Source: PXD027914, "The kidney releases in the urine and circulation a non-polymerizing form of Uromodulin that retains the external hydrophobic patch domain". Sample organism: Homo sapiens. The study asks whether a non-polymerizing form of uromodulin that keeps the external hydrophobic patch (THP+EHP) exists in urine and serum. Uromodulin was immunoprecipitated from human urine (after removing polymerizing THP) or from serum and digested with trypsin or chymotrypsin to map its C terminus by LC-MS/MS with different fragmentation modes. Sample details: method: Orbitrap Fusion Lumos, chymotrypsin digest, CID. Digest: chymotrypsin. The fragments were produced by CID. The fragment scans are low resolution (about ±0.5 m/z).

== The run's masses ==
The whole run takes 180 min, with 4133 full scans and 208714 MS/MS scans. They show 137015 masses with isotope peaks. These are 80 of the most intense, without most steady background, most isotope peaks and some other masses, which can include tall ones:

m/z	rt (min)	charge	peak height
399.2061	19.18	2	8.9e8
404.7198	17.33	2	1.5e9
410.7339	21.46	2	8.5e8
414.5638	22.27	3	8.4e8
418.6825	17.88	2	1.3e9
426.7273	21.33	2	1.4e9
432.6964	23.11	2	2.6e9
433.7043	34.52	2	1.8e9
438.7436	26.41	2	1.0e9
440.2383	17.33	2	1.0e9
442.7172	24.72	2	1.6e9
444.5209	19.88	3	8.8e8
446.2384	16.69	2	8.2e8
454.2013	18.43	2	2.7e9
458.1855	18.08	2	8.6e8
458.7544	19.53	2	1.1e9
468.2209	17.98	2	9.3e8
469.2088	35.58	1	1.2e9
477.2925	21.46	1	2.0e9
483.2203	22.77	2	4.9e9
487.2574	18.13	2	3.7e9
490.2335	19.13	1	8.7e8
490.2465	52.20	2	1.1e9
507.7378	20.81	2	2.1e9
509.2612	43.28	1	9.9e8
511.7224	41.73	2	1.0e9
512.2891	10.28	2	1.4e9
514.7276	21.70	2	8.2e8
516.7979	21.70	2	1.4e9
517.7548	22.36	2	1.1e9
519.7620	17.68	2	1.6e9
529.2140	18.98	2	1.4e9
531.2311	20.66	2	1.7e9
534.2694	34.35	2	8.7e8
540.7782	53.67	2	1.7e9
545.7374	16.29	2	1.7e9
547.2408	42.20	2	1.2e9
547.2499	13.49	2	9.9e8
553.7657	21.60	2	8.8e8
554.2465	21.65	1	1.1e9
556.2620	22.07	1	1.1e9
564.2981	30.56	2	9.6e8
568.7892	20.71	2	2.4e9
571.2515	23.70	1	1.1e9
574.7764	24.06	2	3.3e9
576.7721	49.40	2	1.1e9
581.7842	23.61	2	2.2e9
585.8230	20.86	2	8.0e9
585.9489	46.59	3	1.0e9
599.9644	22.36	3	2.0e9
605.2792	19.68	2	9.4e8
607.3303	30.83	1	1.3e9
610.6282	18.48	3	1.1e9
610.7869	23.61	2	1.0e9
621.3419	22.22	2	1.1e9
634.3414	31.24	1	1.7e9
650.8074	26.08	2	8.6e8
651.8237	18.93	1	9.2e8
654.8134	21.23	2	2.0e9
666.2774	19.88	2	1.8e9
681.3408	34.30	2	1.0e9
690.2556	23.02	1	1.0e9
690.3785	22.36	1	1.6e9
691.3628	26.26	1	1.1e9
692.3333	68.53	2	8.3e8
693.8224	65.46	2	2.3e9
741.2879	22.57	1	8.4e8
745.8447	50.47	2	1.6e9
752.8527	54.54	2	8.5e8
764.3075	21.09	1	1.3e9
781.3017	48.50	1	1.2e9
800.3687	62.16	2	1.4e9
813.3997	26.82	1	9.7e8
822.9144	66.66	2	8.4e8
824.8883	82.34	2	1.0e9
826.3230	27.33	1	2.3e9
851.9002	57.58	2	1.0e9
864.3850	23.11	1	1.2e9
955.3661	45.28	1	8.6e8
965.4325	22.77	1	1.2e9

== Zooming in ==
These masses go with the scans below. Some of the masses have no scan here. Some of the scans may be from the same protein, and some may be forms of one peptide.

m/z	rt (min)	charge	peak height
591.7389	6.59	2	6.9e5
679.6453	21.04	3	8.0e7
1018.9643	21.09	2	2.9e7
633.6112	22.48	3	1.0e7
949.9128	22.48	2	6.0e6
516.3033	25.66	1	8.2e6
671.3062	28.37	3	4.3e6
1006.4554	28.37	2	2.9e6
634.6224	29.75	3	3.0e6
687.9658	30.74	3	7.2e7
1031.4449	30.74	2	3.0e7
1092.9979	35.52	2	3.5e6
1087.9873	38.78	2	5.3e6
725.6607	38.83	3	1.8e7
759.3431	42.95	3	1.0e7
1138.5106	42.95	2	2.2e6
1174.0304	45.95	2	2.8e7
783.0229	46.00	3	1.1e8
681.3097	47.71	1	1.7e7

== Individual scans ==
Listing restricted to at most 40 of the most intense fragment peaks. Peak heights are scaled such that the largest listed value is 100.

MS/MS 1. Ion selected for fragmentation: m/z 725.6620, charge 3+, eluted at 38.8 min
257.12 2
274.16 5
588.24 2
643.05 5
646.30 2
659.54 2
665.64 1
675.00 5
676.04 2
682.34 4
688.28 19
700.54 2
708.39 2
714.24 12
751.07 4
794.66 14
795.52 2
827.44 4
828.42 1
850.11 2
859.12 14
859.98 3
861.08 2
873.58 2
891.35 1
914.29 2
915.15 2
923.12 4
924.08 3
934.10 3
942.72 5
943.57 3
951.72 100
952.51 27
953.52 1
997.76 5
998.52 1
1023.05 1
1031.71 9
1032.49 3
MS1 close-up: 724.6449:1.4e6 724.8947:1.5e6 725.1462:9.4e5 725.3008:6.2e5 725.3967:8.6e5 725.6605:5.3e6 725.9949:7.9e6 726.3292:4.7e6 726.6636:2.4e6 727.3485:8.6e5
Best candidate: LC[Carbamidomethyl]GQESTDTERAPGKDTFY
Estimated probability: 0.99
Also possible: nothing close
Interpreted peaks: 951.72 y17^2, 688.28 y18^3, 859.12 y15^2, 794.66 y14^2, 714.24 b13-H2O^2, 1031.71 y18^2, 997.76 b18^2, 643.05 y11^2, 274.16 b2, 675.00 b12^2, 923.12 y16^2, 827.44 y7, 751.07 y13^2, 700.54 y12^2, 873.58 b16^2, 828.42 y7 M+1

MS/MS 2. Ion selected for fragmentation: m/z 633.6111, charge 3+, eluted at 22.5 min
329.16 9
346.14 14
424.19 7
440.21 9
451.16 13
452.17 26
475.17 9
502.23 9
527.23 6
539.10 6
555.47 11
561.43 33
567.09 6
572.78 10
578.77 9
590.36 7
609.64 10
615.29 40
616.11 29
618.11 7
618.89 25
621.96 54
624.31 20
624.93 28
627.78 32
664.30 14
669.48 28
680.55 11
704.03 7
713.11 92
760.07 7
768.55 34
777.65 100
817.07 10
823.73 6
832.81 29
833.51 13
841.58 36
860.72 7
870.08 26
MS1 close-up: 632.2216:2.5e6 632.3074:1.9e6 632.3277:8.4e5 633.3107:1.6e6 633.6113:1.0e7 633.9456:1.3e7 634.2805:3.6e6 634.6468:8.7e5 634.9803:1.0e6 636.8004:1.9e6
Best candidate: C[Carbamidomethyl]GQESTDTERAPGKDTF
Estimated probability: 0.99
Also possible: nothing close
Interpreted peaks: 777.65 y14^2, 713.11 y13^2, 841.58 y15^2, 561.43 y10^2 or y15^3, 627.78 parent-H2O^3, 669.48 y12^2, 870.08 y16^2, 664.30 y6, 346.14 b3, 817.07 b15^2, 329.16 b3-NH3, 475.17 b4, 440.21 b8^2, 578.77 b16^3, 618.11 b11^2, 704.03 y13-H2O^2, 567.09 y5

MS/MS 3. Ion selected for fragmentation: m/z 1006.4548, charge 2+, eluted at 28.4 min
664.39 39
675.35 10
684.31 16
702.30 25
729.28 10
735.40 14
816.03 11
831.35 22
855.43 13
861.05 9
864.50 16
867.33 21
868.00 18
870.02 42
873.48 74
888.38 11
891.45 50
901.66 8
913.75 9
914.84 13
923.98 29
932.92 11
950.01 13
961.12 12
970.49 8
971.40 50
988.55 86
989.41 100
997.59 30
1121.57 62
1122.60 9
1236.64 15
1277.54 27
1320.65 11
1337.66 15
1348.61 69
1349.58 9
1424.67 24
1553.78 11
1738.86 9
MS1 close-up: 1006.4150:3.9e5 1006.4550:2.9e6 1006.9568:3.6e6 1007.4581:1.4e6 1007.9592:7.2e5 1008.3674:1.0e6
Relative to scan 1, this peptide measures about 163.07 Da lighter. Moved by the same mass, divided by the ion's charge: that scan's y7 to 664.39 (y6 here), y17^2 to 870.02 (y16^2 here), y18^2 to 950.01 (y17^2 here).
Best candidate: LC[Carbamidomethyl]GQESTDTERAPGKDTF
Estimated probability: 0.99
Also possible: nothing close
Interpreted peaks: 1348.61 b12, 1121.57 y10, 891.45 y8, 870.02 y16^2, 664.39 y6, 997.59 parent-H2O^2, 923.98 b17^2, 1277.54 b11, 1424.67 y13, 1236.64 y11, 1337.66 y12, 735.40 y7, 950.01 y17^2, 1553.78 y14, 816.03 b15^2, 1320.65 y12-NH3 or a12, 675.35 b6, 1122.60 y10 M+1, 861.05 y16-H2O^2, 1738.86 y16, 1349.58 b12 M+1

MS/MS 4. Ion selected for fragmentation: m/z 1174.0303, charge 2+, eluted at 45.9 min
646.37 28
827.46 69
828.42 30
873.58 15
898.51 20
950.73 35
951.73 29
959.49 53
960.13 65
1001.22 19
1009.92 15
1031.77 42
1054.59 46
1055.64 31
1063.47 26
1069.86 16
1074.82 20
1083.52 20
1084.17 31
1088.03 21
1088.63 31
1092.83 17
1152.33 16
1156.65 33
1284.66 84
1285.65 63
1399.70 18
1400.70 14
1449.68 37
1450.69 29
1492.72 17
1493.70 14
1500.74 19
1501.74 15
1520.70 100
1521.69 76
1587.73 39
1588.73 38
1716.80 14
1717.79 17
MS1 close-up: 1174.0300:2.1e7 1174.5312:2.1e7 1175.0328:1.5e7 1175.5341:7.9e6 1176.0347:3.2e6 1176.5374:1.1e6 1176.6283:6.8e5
Against scan 1, this peptide measures about 172.08 Da heavier. The peaks in common include scan 1's y7 and y18^2. Shifted by that mass, divided by the ion's charge: scan 1's b16^2 to 959.49 (b18^2 here), b18^2 to 1083.52 (b20^2 here).
Best candidate: ATLC[Carbamidomethyl]GQESTDTERAPGKDTFY
Estimated probability: 0.99
Also possible: nothing close
Interpreted peaks: 1520.70 b14, 1284.66 y11, 1521.69 b14 M+1, 827.46 y7, 1285.65 y11 M+1, 959.49 b18^2, 1054.59 y9, 1031.77 y18^2, 1587.73 y14, 1588.73 y14 M+1, 1449.68 b13, 1055.64 y9 M+1, 828.42 y7 M+1, 1450.69 b13 M+1, 1063.47 b10, 1088.03 y19^2, 898.51 y8, 1083.52 b20^2, 1500.74 y13, 1399.70 y12, 1492.72 a14, 1717.79 y15 M+1, 1009.92 b19^2, 1501.74 y13 M+1, 1400.70 y12 M+1, 1716.80 y15

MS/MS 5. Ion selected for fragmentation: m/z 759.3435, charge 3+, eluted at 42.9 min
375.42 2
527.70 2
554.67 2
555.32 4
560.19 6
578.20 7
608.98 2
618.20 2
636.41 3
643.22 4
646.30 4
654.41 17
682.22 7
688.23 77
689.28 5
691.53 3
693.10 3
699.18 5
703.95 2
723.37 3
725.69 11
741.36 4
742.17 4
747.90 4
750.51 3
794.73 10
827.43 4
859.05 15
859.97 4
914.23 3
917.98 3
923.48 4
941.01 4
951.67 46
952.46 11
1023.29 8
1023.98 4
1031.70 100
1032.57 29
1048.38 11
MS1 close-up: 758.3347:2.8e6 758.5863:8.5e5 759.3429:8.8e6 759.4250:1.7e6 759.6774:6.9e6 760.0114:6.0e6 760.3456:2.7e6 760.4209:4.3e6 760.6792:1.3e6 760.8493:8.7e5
Against scan 4, the neutral mass is about 71.04 Da lighter. The peaks in common include that scan's y7 and y18^2. Shifted by that mass, divided by the ion's charge: scan 4's b20^2 to 1048.38 (b19^2 here).
Best candidate: TLC[Carbamidomethyl]GQESTDTERAPGKDTFY
Estimated probability: 0.99
Also possible: nothing close
Interpreted peaks: 1031.70 y18^2, 688.23 y18^3, 951.67 y17^2, 859.05 y15^2, 725.69 b13^2 or y19^3, 1048.38 b19^2, 794.73 y14^2, 560.19 b5, 827.43 y7

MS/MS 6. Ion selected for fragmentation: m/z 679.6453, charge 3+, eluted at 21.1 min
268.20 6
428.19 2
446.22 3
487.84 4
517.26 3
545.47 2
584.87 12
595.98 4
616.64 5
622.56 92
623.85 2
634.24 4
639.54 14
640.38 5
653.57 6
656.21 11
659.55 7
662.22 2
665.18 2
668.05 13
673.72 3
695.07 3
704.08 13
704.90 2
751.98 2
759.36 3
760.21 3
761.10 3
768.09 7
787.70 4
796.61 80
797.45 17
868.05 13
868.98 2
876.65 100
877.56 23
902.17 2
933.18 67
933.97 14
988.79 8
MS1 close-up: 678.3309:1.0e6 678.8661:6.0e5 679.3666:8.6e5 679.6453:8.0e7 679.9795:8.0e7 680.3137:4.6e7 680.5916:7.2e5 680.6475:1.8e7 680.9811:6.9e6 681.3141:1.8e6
Compared with scan 4, the neutral mass is about 310.13 Da lighter. Moved by the same mass, divided by the ion's charge: that scan's y7 to 517.26 (y5 here), y18^2 to 876.65 (y16^2 here), y19^2 to 933.18 (y17^2 here).
Best candidate: ATLC[Carbamidomethyl]GQESTDTERAPGKDT
Estimated probability: 0.99
Also possible: nothing close
Interpreted peaks: 876.65 y16^2, 622.56 y17^3, 796.61 y15^2, 933.18 y17^2, 639.54 y12^2, 704.08 y13^2, 584.87 y16^3, 656.21 y18^3, 768.09 y14^2, 268.20 b3-H2O, 487.84 y9^2, 517.26 y5, 446.22 b4, 761.10 b14^2, 902.17 b17^2, 545.47 y10^2

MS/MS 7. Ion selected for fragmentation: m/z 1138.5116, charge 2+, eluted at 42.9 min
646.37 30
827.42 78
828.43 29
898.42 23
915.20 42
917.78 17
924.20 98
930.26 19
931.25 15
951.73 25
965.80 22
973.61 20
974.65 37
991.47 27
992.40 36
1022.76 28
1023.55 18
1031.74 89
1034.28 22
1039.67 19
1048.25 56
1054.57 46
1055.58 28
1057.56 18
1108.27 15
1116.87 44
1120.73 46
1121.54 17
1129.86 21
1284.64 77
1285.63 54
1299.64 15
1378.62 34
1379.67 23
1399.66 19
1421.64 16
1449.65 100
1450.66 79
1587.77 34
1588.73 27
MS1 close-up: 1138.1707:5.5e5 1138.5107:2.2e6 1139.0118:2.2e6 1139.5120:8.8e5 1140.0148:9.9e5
The same neutral mass as scan 5, at another charge and at about the same time. The peaks in common include scan 5's b19^2, y7, y17^2 and y18^2.
Best candidate: TLC[Carbamidomethyl]GQESTDTERAPGKDTFY
Estimated probability: 0.99
Also possible: nothing close
Interpreted peaks: 1449.65 b13, 924.20 b17^2, 1031.74 y18^2, 1450.66 b13 M+1, 827.42 y7, 1284.64 y11, 1048.25 b19^2, 1285.63 y11 M+1, 1054.57 y9, 974.65 b18^2, 992.40 b9, 1378.62 b12, 1587.77 y14, 828.43 y7 M+1, 1055.58 y9 M+1, 1588.73 y14 M+1, 951.73 y17^2, 1379.67 b12 M+1, 898.42 y8, 1129.86 parent-H2O^2, 1399.66 y12, 1421.64 a13

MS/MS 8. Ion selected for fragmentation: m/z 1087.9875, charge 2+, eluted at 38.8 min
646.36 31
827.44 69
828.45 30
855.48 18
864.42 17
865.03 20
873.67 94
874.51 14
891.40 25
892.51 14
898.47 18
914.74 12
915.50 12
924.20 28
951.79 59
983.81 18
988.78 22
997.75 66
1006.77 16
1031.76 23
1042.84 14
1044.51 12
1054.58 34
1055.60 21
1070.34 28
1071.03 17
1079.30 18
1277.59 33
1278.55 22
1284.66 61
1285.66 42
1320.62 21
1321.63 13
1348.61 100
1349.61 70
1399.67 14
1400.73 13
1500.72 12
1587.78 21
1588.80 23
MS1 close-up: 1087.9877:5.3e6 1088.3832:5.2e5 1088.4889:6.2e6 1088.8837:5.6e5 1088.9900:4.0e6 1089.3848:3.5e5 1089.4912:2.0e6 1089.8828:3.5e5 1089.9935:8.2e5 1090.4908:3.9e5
Same neutral mass as scan 1, in a different charge state and at about the same time. Recurring here: that scan's b16^2, b18^2, y7, y17^2 and y18^2.
Best candidate: LC[Carbamidomethyl]GQESTDTERAPGKDTFY
Estimated probability: 0.99
Also possible: nothing close
Interpreted peaks: 1348.61 b12, 873.67 b16^2, 1349.61 b12 M+1, 827.44 y7, 997.75 b18^2, 1284.66 y11, 951.79 y17^2, 1285.66 y11 M+1, 1054.58 y9, 1277.59 b11, 828.45 y7 M+1, 924.20 b17^2, 891.40 b8, 1031.76 y18^2, 1588.80 y14 M+1, 1278.55 b11 M+1, 1320.62 a12, 1587.78 y14, 1055.60 y9 M+1, 1079.30 parent-H2O^2, 898.47 y8, 1399.67 y12, 892.51 b8 M+1, 1400.73 y12 M+1, 1500.72 y13

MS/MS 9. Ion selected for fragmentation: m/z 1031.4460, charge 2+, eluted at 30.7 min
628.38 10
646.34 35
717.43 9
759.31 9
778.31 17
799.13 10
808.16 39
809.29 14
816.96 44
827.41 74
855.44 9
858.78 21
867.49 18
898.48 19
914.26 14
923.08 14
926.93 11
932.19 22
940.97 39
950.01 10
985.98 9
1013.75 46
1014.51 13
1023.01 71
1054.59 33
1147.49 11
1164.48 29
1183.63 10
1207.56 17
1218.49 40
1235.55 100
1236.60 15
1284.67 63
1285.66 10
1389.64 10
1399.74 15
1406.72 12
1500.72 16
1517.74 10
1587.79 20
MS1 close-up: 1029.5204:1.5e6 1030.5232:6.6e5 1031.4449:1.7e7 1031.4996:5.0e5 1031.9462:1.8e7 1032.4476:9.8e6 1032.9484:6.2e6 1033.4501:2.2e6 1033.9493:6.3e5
Against scan 8, the neutral mass is about 113.08 Da lighter. Recurring here: that scan's y7, y8, y9, y11, y12, y13 and y14. Moved by the same mass, divided by the ion's charge: scan 8's b8 to 778.31 (b7 here), b11 to 1164.48 (b10 here), b12 to 1235.55 (b11 here), b16^2 to 816.96 (b15^2 here), b17^2 to 867.49 (b16^2 here).
Best candidate: C[Carbamidomethyl]GQESTDTERAPGKDTFY
Estimated probability: 0.99
Also possible: nothing close
Interpreted peaks: 1235.55 b11, 827.41 y7, 1284.67 y11, 816.96 b15^2, 1218.49 b11-NH3, 940.97 b17^2, 646.34 b6-NH3, 1054.59 y9, 1164.48 b10, 1587.79 y14, 898.48 y8, 867.49 b16^2, 778.31 b7, 1207.56 a11, 1500.72 y13, 1236.60 b11 M+1, 1399.74 y12, 923.08 y16^2, 1147.49 b10-NH3, 1183.63 y10, 1389.64 b13, 1517.74 b14, 1285.66 y11 M+1

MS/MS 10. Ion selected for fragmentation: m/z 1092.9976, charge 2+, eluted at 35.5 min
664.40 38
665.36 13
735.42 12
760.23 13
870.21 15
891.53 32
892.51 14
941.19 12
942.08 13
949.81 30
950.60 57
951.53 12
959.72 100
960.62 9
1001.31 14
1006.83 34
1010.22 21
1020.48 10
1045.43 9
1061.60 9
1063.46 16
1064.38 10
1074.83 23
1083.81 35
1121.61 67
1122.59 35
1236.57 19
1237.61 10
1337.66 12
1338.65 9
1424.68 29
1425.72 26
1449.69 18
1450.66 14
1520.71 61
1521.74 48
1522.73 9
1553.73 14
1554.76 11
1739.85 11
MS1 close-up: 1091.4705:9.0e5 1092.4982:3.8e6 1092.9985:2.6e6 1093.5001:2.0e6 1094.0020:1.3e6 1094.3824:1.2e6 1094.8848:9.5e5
Best candidate: ATLC[Carbamidomethyl]GQESTDTERAPGKDTF isolated at M+1
Estimated probability: 0.99
Also possible: nothing close
Interpreted peaks: 959.72 b18^2, 1121.61 y10, 1520.71 b14, 1521.74 b14 M+1, 664.40 y6, 1083.81 parent-H2O^2, 1122.59 y10 M+1, 1006.83 y18^2, 891.53 y8, 1424.68 y13, 1425.72 y13 M+1, 1010.22 b19^2, 1236.57 y11, 1449.69 b13, 1063.46 b10, 870.21 y16^2, 892.51 y8 M+1, 1553.73 y14, 1450.66 b13 M+1, 665.36 y6 M+1, 760.23 b7, 1337.66 y12, 735.42 y7, 941.19 y17-H2O^2, 1554.76 y14 M+1, 1020.48 y9, 1237.61 y11 M+1, 1064.38 b10 M+1, 1045.43 b10-H2O, 1338.65 y12 M+1

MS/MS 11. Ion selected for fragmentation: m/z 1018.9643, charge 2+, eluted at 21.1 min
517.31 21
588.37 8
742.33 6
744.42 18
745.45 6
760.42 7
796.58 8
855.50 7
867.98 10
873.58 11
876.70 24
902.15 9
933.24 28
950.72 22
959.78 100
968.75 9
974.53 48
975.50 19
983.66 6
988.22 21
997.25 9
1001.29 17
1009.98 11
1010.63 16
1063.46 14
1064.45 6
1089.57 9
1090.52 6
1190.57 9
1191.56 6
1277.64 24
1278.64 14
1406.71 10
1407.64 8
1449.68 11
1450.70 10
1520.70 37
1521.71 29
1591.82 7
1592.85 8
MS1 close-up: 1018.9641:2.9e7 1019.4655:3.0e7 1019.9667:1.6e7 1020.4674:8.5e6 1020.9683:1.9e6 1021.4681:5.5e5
The same neutral mass as scan 6, in a different charge state and at about the same time. Shared peaks include scan 6's b17^2, y5, y15^2, y16^2 and y17^2.
Best candidate: ATLC[Carbamidomethyl]GQESTDTERAPGKDT
Estimated probability: 0.99
Also possible: nothing close
Interpreted peaks: 959.78 b18^2, 974.53 y9, 1520.70 b14, 1521.71 b14 M+1, 933.24 y17^2, 876.70 y16^2, 1277.64 y12, 517.31 y5, 975.50 y9 M+1, 744.42 y7, 1278.64 y12 M+1, 1063.46 b10, 1449.68 b13, 873.58 y8, 1009.98 parent-H2O^2, 1406.71 y13, 1450.70 b13 M+1, 902.15 b17^2, 1190.57 y11, 1089.57 y10, 796.58 y15^2, 588.37 y6, 1407.64 y13 M+1, 1592.85 y15 M+1, 1591.82 y15, 760.42 b7, 855.50 y8-H2O, 1064.45 b10 M+1, 742.33 b7-H2O, 983.66 y18^2, 1191.56 y11 M+1, 745.45 y7 M+1, 1090.52 y10 M+1

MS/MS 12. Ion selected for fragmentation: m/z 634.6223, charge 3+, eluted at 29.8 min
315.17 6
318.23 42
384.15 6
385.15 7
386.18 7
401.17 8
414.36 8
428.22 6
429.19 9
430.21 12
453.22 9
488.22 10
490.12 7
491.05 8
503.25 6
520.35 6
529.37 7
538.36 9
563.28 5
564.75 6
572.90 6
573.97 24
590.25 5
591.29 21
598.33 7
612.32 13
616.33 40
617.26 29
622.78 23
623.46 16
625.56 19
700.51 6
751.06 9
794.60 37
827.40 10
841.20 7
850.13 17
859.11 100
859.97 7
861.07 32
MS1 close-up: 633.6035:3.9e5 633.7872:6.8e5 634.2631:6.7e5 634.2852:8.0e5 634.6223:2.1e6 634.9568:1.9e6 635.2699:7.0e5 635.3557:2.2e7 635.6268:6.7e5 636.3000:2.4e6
Relative to scan 1, the neutral mass is about 273.12 Da lighter. The peaks in common include that scan's y7, y12^2, y13^2, y14^2 and y15^2. Moved by the same mass, divided by the ion's charge: that scan's b12^2 to 538.36 (b10^2 here), b18^2 to 861.07 (b16^2 here).
Best candidate: GQESTDTERAPGKDTFY
Estimated probability: 0.90
Also possible: nothing close
Interpreted peaks: 859.11 y15^2, 794.60 y14^2, 861.07 b16^2, 850.13 y15-H2O^2, 430.21 y3, 827.40 y7, 453.22 b13^3, 538.36 b10^2, 429.19 y11^3, 751.06 y13^2, 414.36 y7^2, 385.15 b4-NH3, 700.51 y12^2, 384.15 b4-H2O, 503.25 b5, 315.17 b3, 590.25 a6

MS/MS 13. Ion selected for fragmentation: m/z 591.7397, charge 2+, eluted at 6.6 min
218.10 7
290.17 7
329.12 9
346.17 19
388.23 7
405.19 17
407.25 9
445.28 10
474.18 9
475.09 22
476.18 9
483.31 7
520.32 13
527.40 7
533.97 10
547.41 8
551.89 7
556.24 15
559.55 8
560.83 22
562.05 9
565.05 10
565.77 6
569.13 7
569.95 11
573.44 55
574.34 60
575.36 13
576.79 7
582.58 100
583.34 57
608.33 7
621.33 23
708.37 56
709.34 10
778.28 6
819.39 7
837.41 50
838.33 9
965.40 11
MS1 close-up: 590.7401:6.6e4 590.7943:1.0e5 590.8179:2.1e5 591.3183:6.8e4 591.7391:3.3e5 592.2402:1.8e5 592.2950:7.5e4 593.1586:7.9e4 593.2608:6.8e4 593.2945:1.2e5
Relative to scan 2, the neutral mass is about 716.35 Da lighter. The peaks in common include scan 2's b3 and b4. Shifted by that mass, divided by the ion's charge: scan 2's y15^2 to 483.31 (y8^2 here).
Best candidate: C[Carbamidomethyl]GQESTDTER
Estimated probability: 0.99
Also possible: nothing close
Interpreted peaks: 582.58 parent-H2O^2, 708.37 y6, 837.41 y7, 621.33 y5, 475.09 b4, 346.17 b3, 405.19 y3, 520.32 y4, 965.40 y8, 709.34 y6 M+1, 838.33 y7 M+1, 476.18 b4 M+1, 329.12 b3-NH3, 388.23 y3-NH3, 819.39 y7-H2O, 483.31 y8^2, 218.10 b2, 778.28 b7

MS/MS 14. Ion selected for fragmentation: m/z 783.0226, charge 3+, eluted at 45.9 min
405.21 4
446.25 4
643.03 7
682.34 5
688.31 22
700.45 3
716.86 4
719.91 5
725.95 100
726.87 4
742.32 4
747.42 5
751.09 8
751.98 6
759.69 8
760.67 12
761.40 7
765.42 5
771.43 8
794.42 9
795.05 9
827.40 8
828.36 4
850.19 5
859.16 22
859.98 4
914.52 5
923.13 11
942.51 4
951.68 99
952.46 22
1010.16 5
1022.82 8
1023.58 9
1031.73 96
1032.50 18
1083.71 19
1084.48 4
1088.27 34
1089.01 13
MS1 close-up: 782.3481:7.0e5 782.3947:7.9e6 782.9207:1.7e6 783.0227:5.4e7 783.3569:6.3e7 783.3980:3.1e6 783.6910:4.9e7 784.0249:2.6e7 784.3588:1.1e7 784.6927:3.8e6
Same neutral mass as scan 4, in a different charge state and at about the same time. The peaks in common include that scan's b19^2, b20^2, y7, y18^2 and y19^2.
Best candidate: ATLC[Carbamidomethyl]GQESTDTERAPGKDTFY
Estimated probability: 0.99
Also possible: nothing close
Interpreted peaks: 951.68 y17^2, 1031.73 y18^2, 1088.27 y19^2, 688.31 y18^3, 859.16 y15^2, 1083.71 b20^2, 923.13 y16^2, 794.42 y14^2, 1022.82 y18-H2O^2 or y18-NH3^2, 827.40 y7, 751.09 y13^2, 643.03 y11^2, 1010.16 b19^2, 828.36 y7 M+1, 446.25 b4, 700.45 y12^2

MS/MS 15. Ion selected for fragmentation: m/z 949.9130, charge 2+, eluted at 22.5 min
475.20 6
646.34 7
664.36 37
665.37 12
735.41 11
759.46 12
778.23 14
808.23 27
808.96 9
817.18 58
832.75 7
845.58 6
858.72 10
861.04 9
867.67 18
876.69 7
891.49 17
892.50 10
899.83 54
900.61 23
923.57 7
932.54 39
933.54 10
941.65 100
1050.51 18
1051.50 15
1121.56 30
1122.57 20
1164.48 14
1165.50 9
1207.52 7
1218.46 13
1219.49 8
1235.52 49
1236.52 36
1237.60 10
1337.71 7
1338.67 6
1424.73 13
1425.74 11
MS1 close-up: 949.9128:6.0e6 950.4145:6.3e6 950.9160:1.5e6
The same neutral mass as scan 2, at another charge and at about the same time. Shared peaks include that scan's b4, b15^2 and y6.
Best candidate: C[Carbamidomethyl]GQESTDTERAPGKDTF
Estimated probability: 0.99
Also possible: nothing close
Interpreted peaks: 817.18 b15^2, 1235.52 b11, 664.36 y6, 1121.56 y10, 1122.57 y10 M+1, 867.67 b16^2, 891.49 y8, 1164.48 b10, 778.23 b7, 1424.73 y13, 1218.46 b11-NH3, 665.37 y6 M+1, 759.46 b14^2, 735.41 y7, 1425.74 y13 M+1, 892.50 y8 M+1, 1165.50 b10 M+1, 861.04 y16-H2O^2, 1219.49 b11-NH3 M+1, 1337.71 y12, 1207.52 a11, 1338.67 y12 M+1, 475.20 b4

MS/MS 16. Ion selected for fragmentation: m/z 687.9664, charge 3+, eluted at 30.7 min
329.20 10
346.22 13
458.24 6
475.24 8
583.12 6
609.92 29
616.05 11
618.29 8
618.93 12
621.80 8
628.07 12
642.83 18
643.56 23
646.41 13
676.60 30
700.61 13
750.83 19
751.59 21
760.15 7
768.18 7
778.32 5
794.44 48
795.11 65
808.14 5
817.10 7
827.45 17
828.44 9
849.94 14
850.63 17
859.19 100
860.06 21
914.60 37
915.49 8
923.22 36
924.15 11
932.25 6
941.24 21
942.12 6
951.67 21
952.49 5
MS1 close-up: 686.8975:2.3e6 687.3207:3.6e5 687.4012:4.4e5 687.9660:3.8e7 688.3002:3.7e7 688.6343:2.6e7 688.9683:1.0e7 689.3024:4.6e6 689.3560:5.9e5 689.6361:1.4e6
The same neutral mass as scan 9, in a different charge state and at about the same time. Recurring here: scan 9's b7, b15^2, b17^2, y7 and y16^2.
Best candidate: C[Carbamidomethyl]GQESTDTERAPGKDTFY
Estimated probability: 0.99
Also possible: nothing close
Interpreted peaks: 859.19 y15^2, 794.44 y14^2, 923.22 y16^2, 941.24 b17^2, 951.67 y17^2, 642.83 y11^2, 827.45 y7, 849.94 y15-H2O^2, 700.61 y12^2, 346.22 b3, 616.05 y16^3, 329.20 y2, 828.44 y7 M+1, 475.24 b4, 618.29 b11^2, 817.10 b15^2, 458.24 b4-NH3, 778.32 b7

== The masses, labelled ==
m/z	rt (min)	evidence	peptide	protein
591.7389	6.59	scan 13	C[Carbamidomethyl]GQESTDTER	MASP2
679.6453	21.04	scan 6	ATLC[Carbamidomethyl]GQESTDTERAPGKDT	MASP2
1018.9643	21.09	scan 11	ATLC[Carbamidomethyl]GQESTDTERAPGKDT	MASP2
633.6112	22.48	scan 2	C[Carbamidomethyl]GQESTDTERAPGKDTF	MASP2
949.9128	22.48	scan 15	C[Carbamidomethyl]GQESTDTERAPGKDTF	MASP2
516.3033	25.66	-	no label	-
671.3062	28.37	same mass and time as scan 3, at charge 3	LC[Carbamidomethyl]GQESTDTERAPGKDTF	MASP2
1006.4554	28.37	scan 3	LC[Carbamidomethyl]GQESTDTERAPGKDTF	MASP2
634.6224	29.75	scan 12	GQESTDTERAPGKDTFY	MASP2
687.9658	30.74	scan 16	C[Carbamidomethyl]GQESTDTERAPGKDTFY	MASP2
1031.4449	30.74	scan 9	C[Carbamidomethyl]GQESTDTERAPGKDTFY	MASP2
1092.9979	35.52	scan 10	ATLC[Carbamidomethyl]GQESTDTERAPGKDTF isolated at M+1	MASP2
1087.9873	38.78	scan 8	LC[Carbamidomethyl]GQESTDTERAPGKDTFY	MASP2
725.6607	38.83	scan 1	LC[Carbamidomethyl]GQESTDTERAPGKDTFY	MASP2
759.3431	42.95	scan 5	TLC[Carbamidomethyl]GQESTDTERAPGKDTFY	MASP2
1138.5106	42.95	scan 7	TLC[Carbamidomethyl]GQESTDTERAPGKDTFY	MASP2
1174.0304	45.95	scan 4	ATLC[Carbamidomethyl]GQESTDTERAPGKDTFY	MASP2
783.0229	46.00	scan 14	ATLC[Carbamidomethyl]GQESTDTERAPGKDTFY	MASP2
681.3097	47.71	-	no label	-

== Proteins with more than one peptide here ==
- Scans 1, 2, 3, 4, 5, 6, 7, 8, 9, 10, 11, 12, 13, 14, 15 and 16: 10 peptides of Mannan-binding lectin serine protease 2 (MASP2, O00187). These scans cover residues 87-107 of its 686 residues.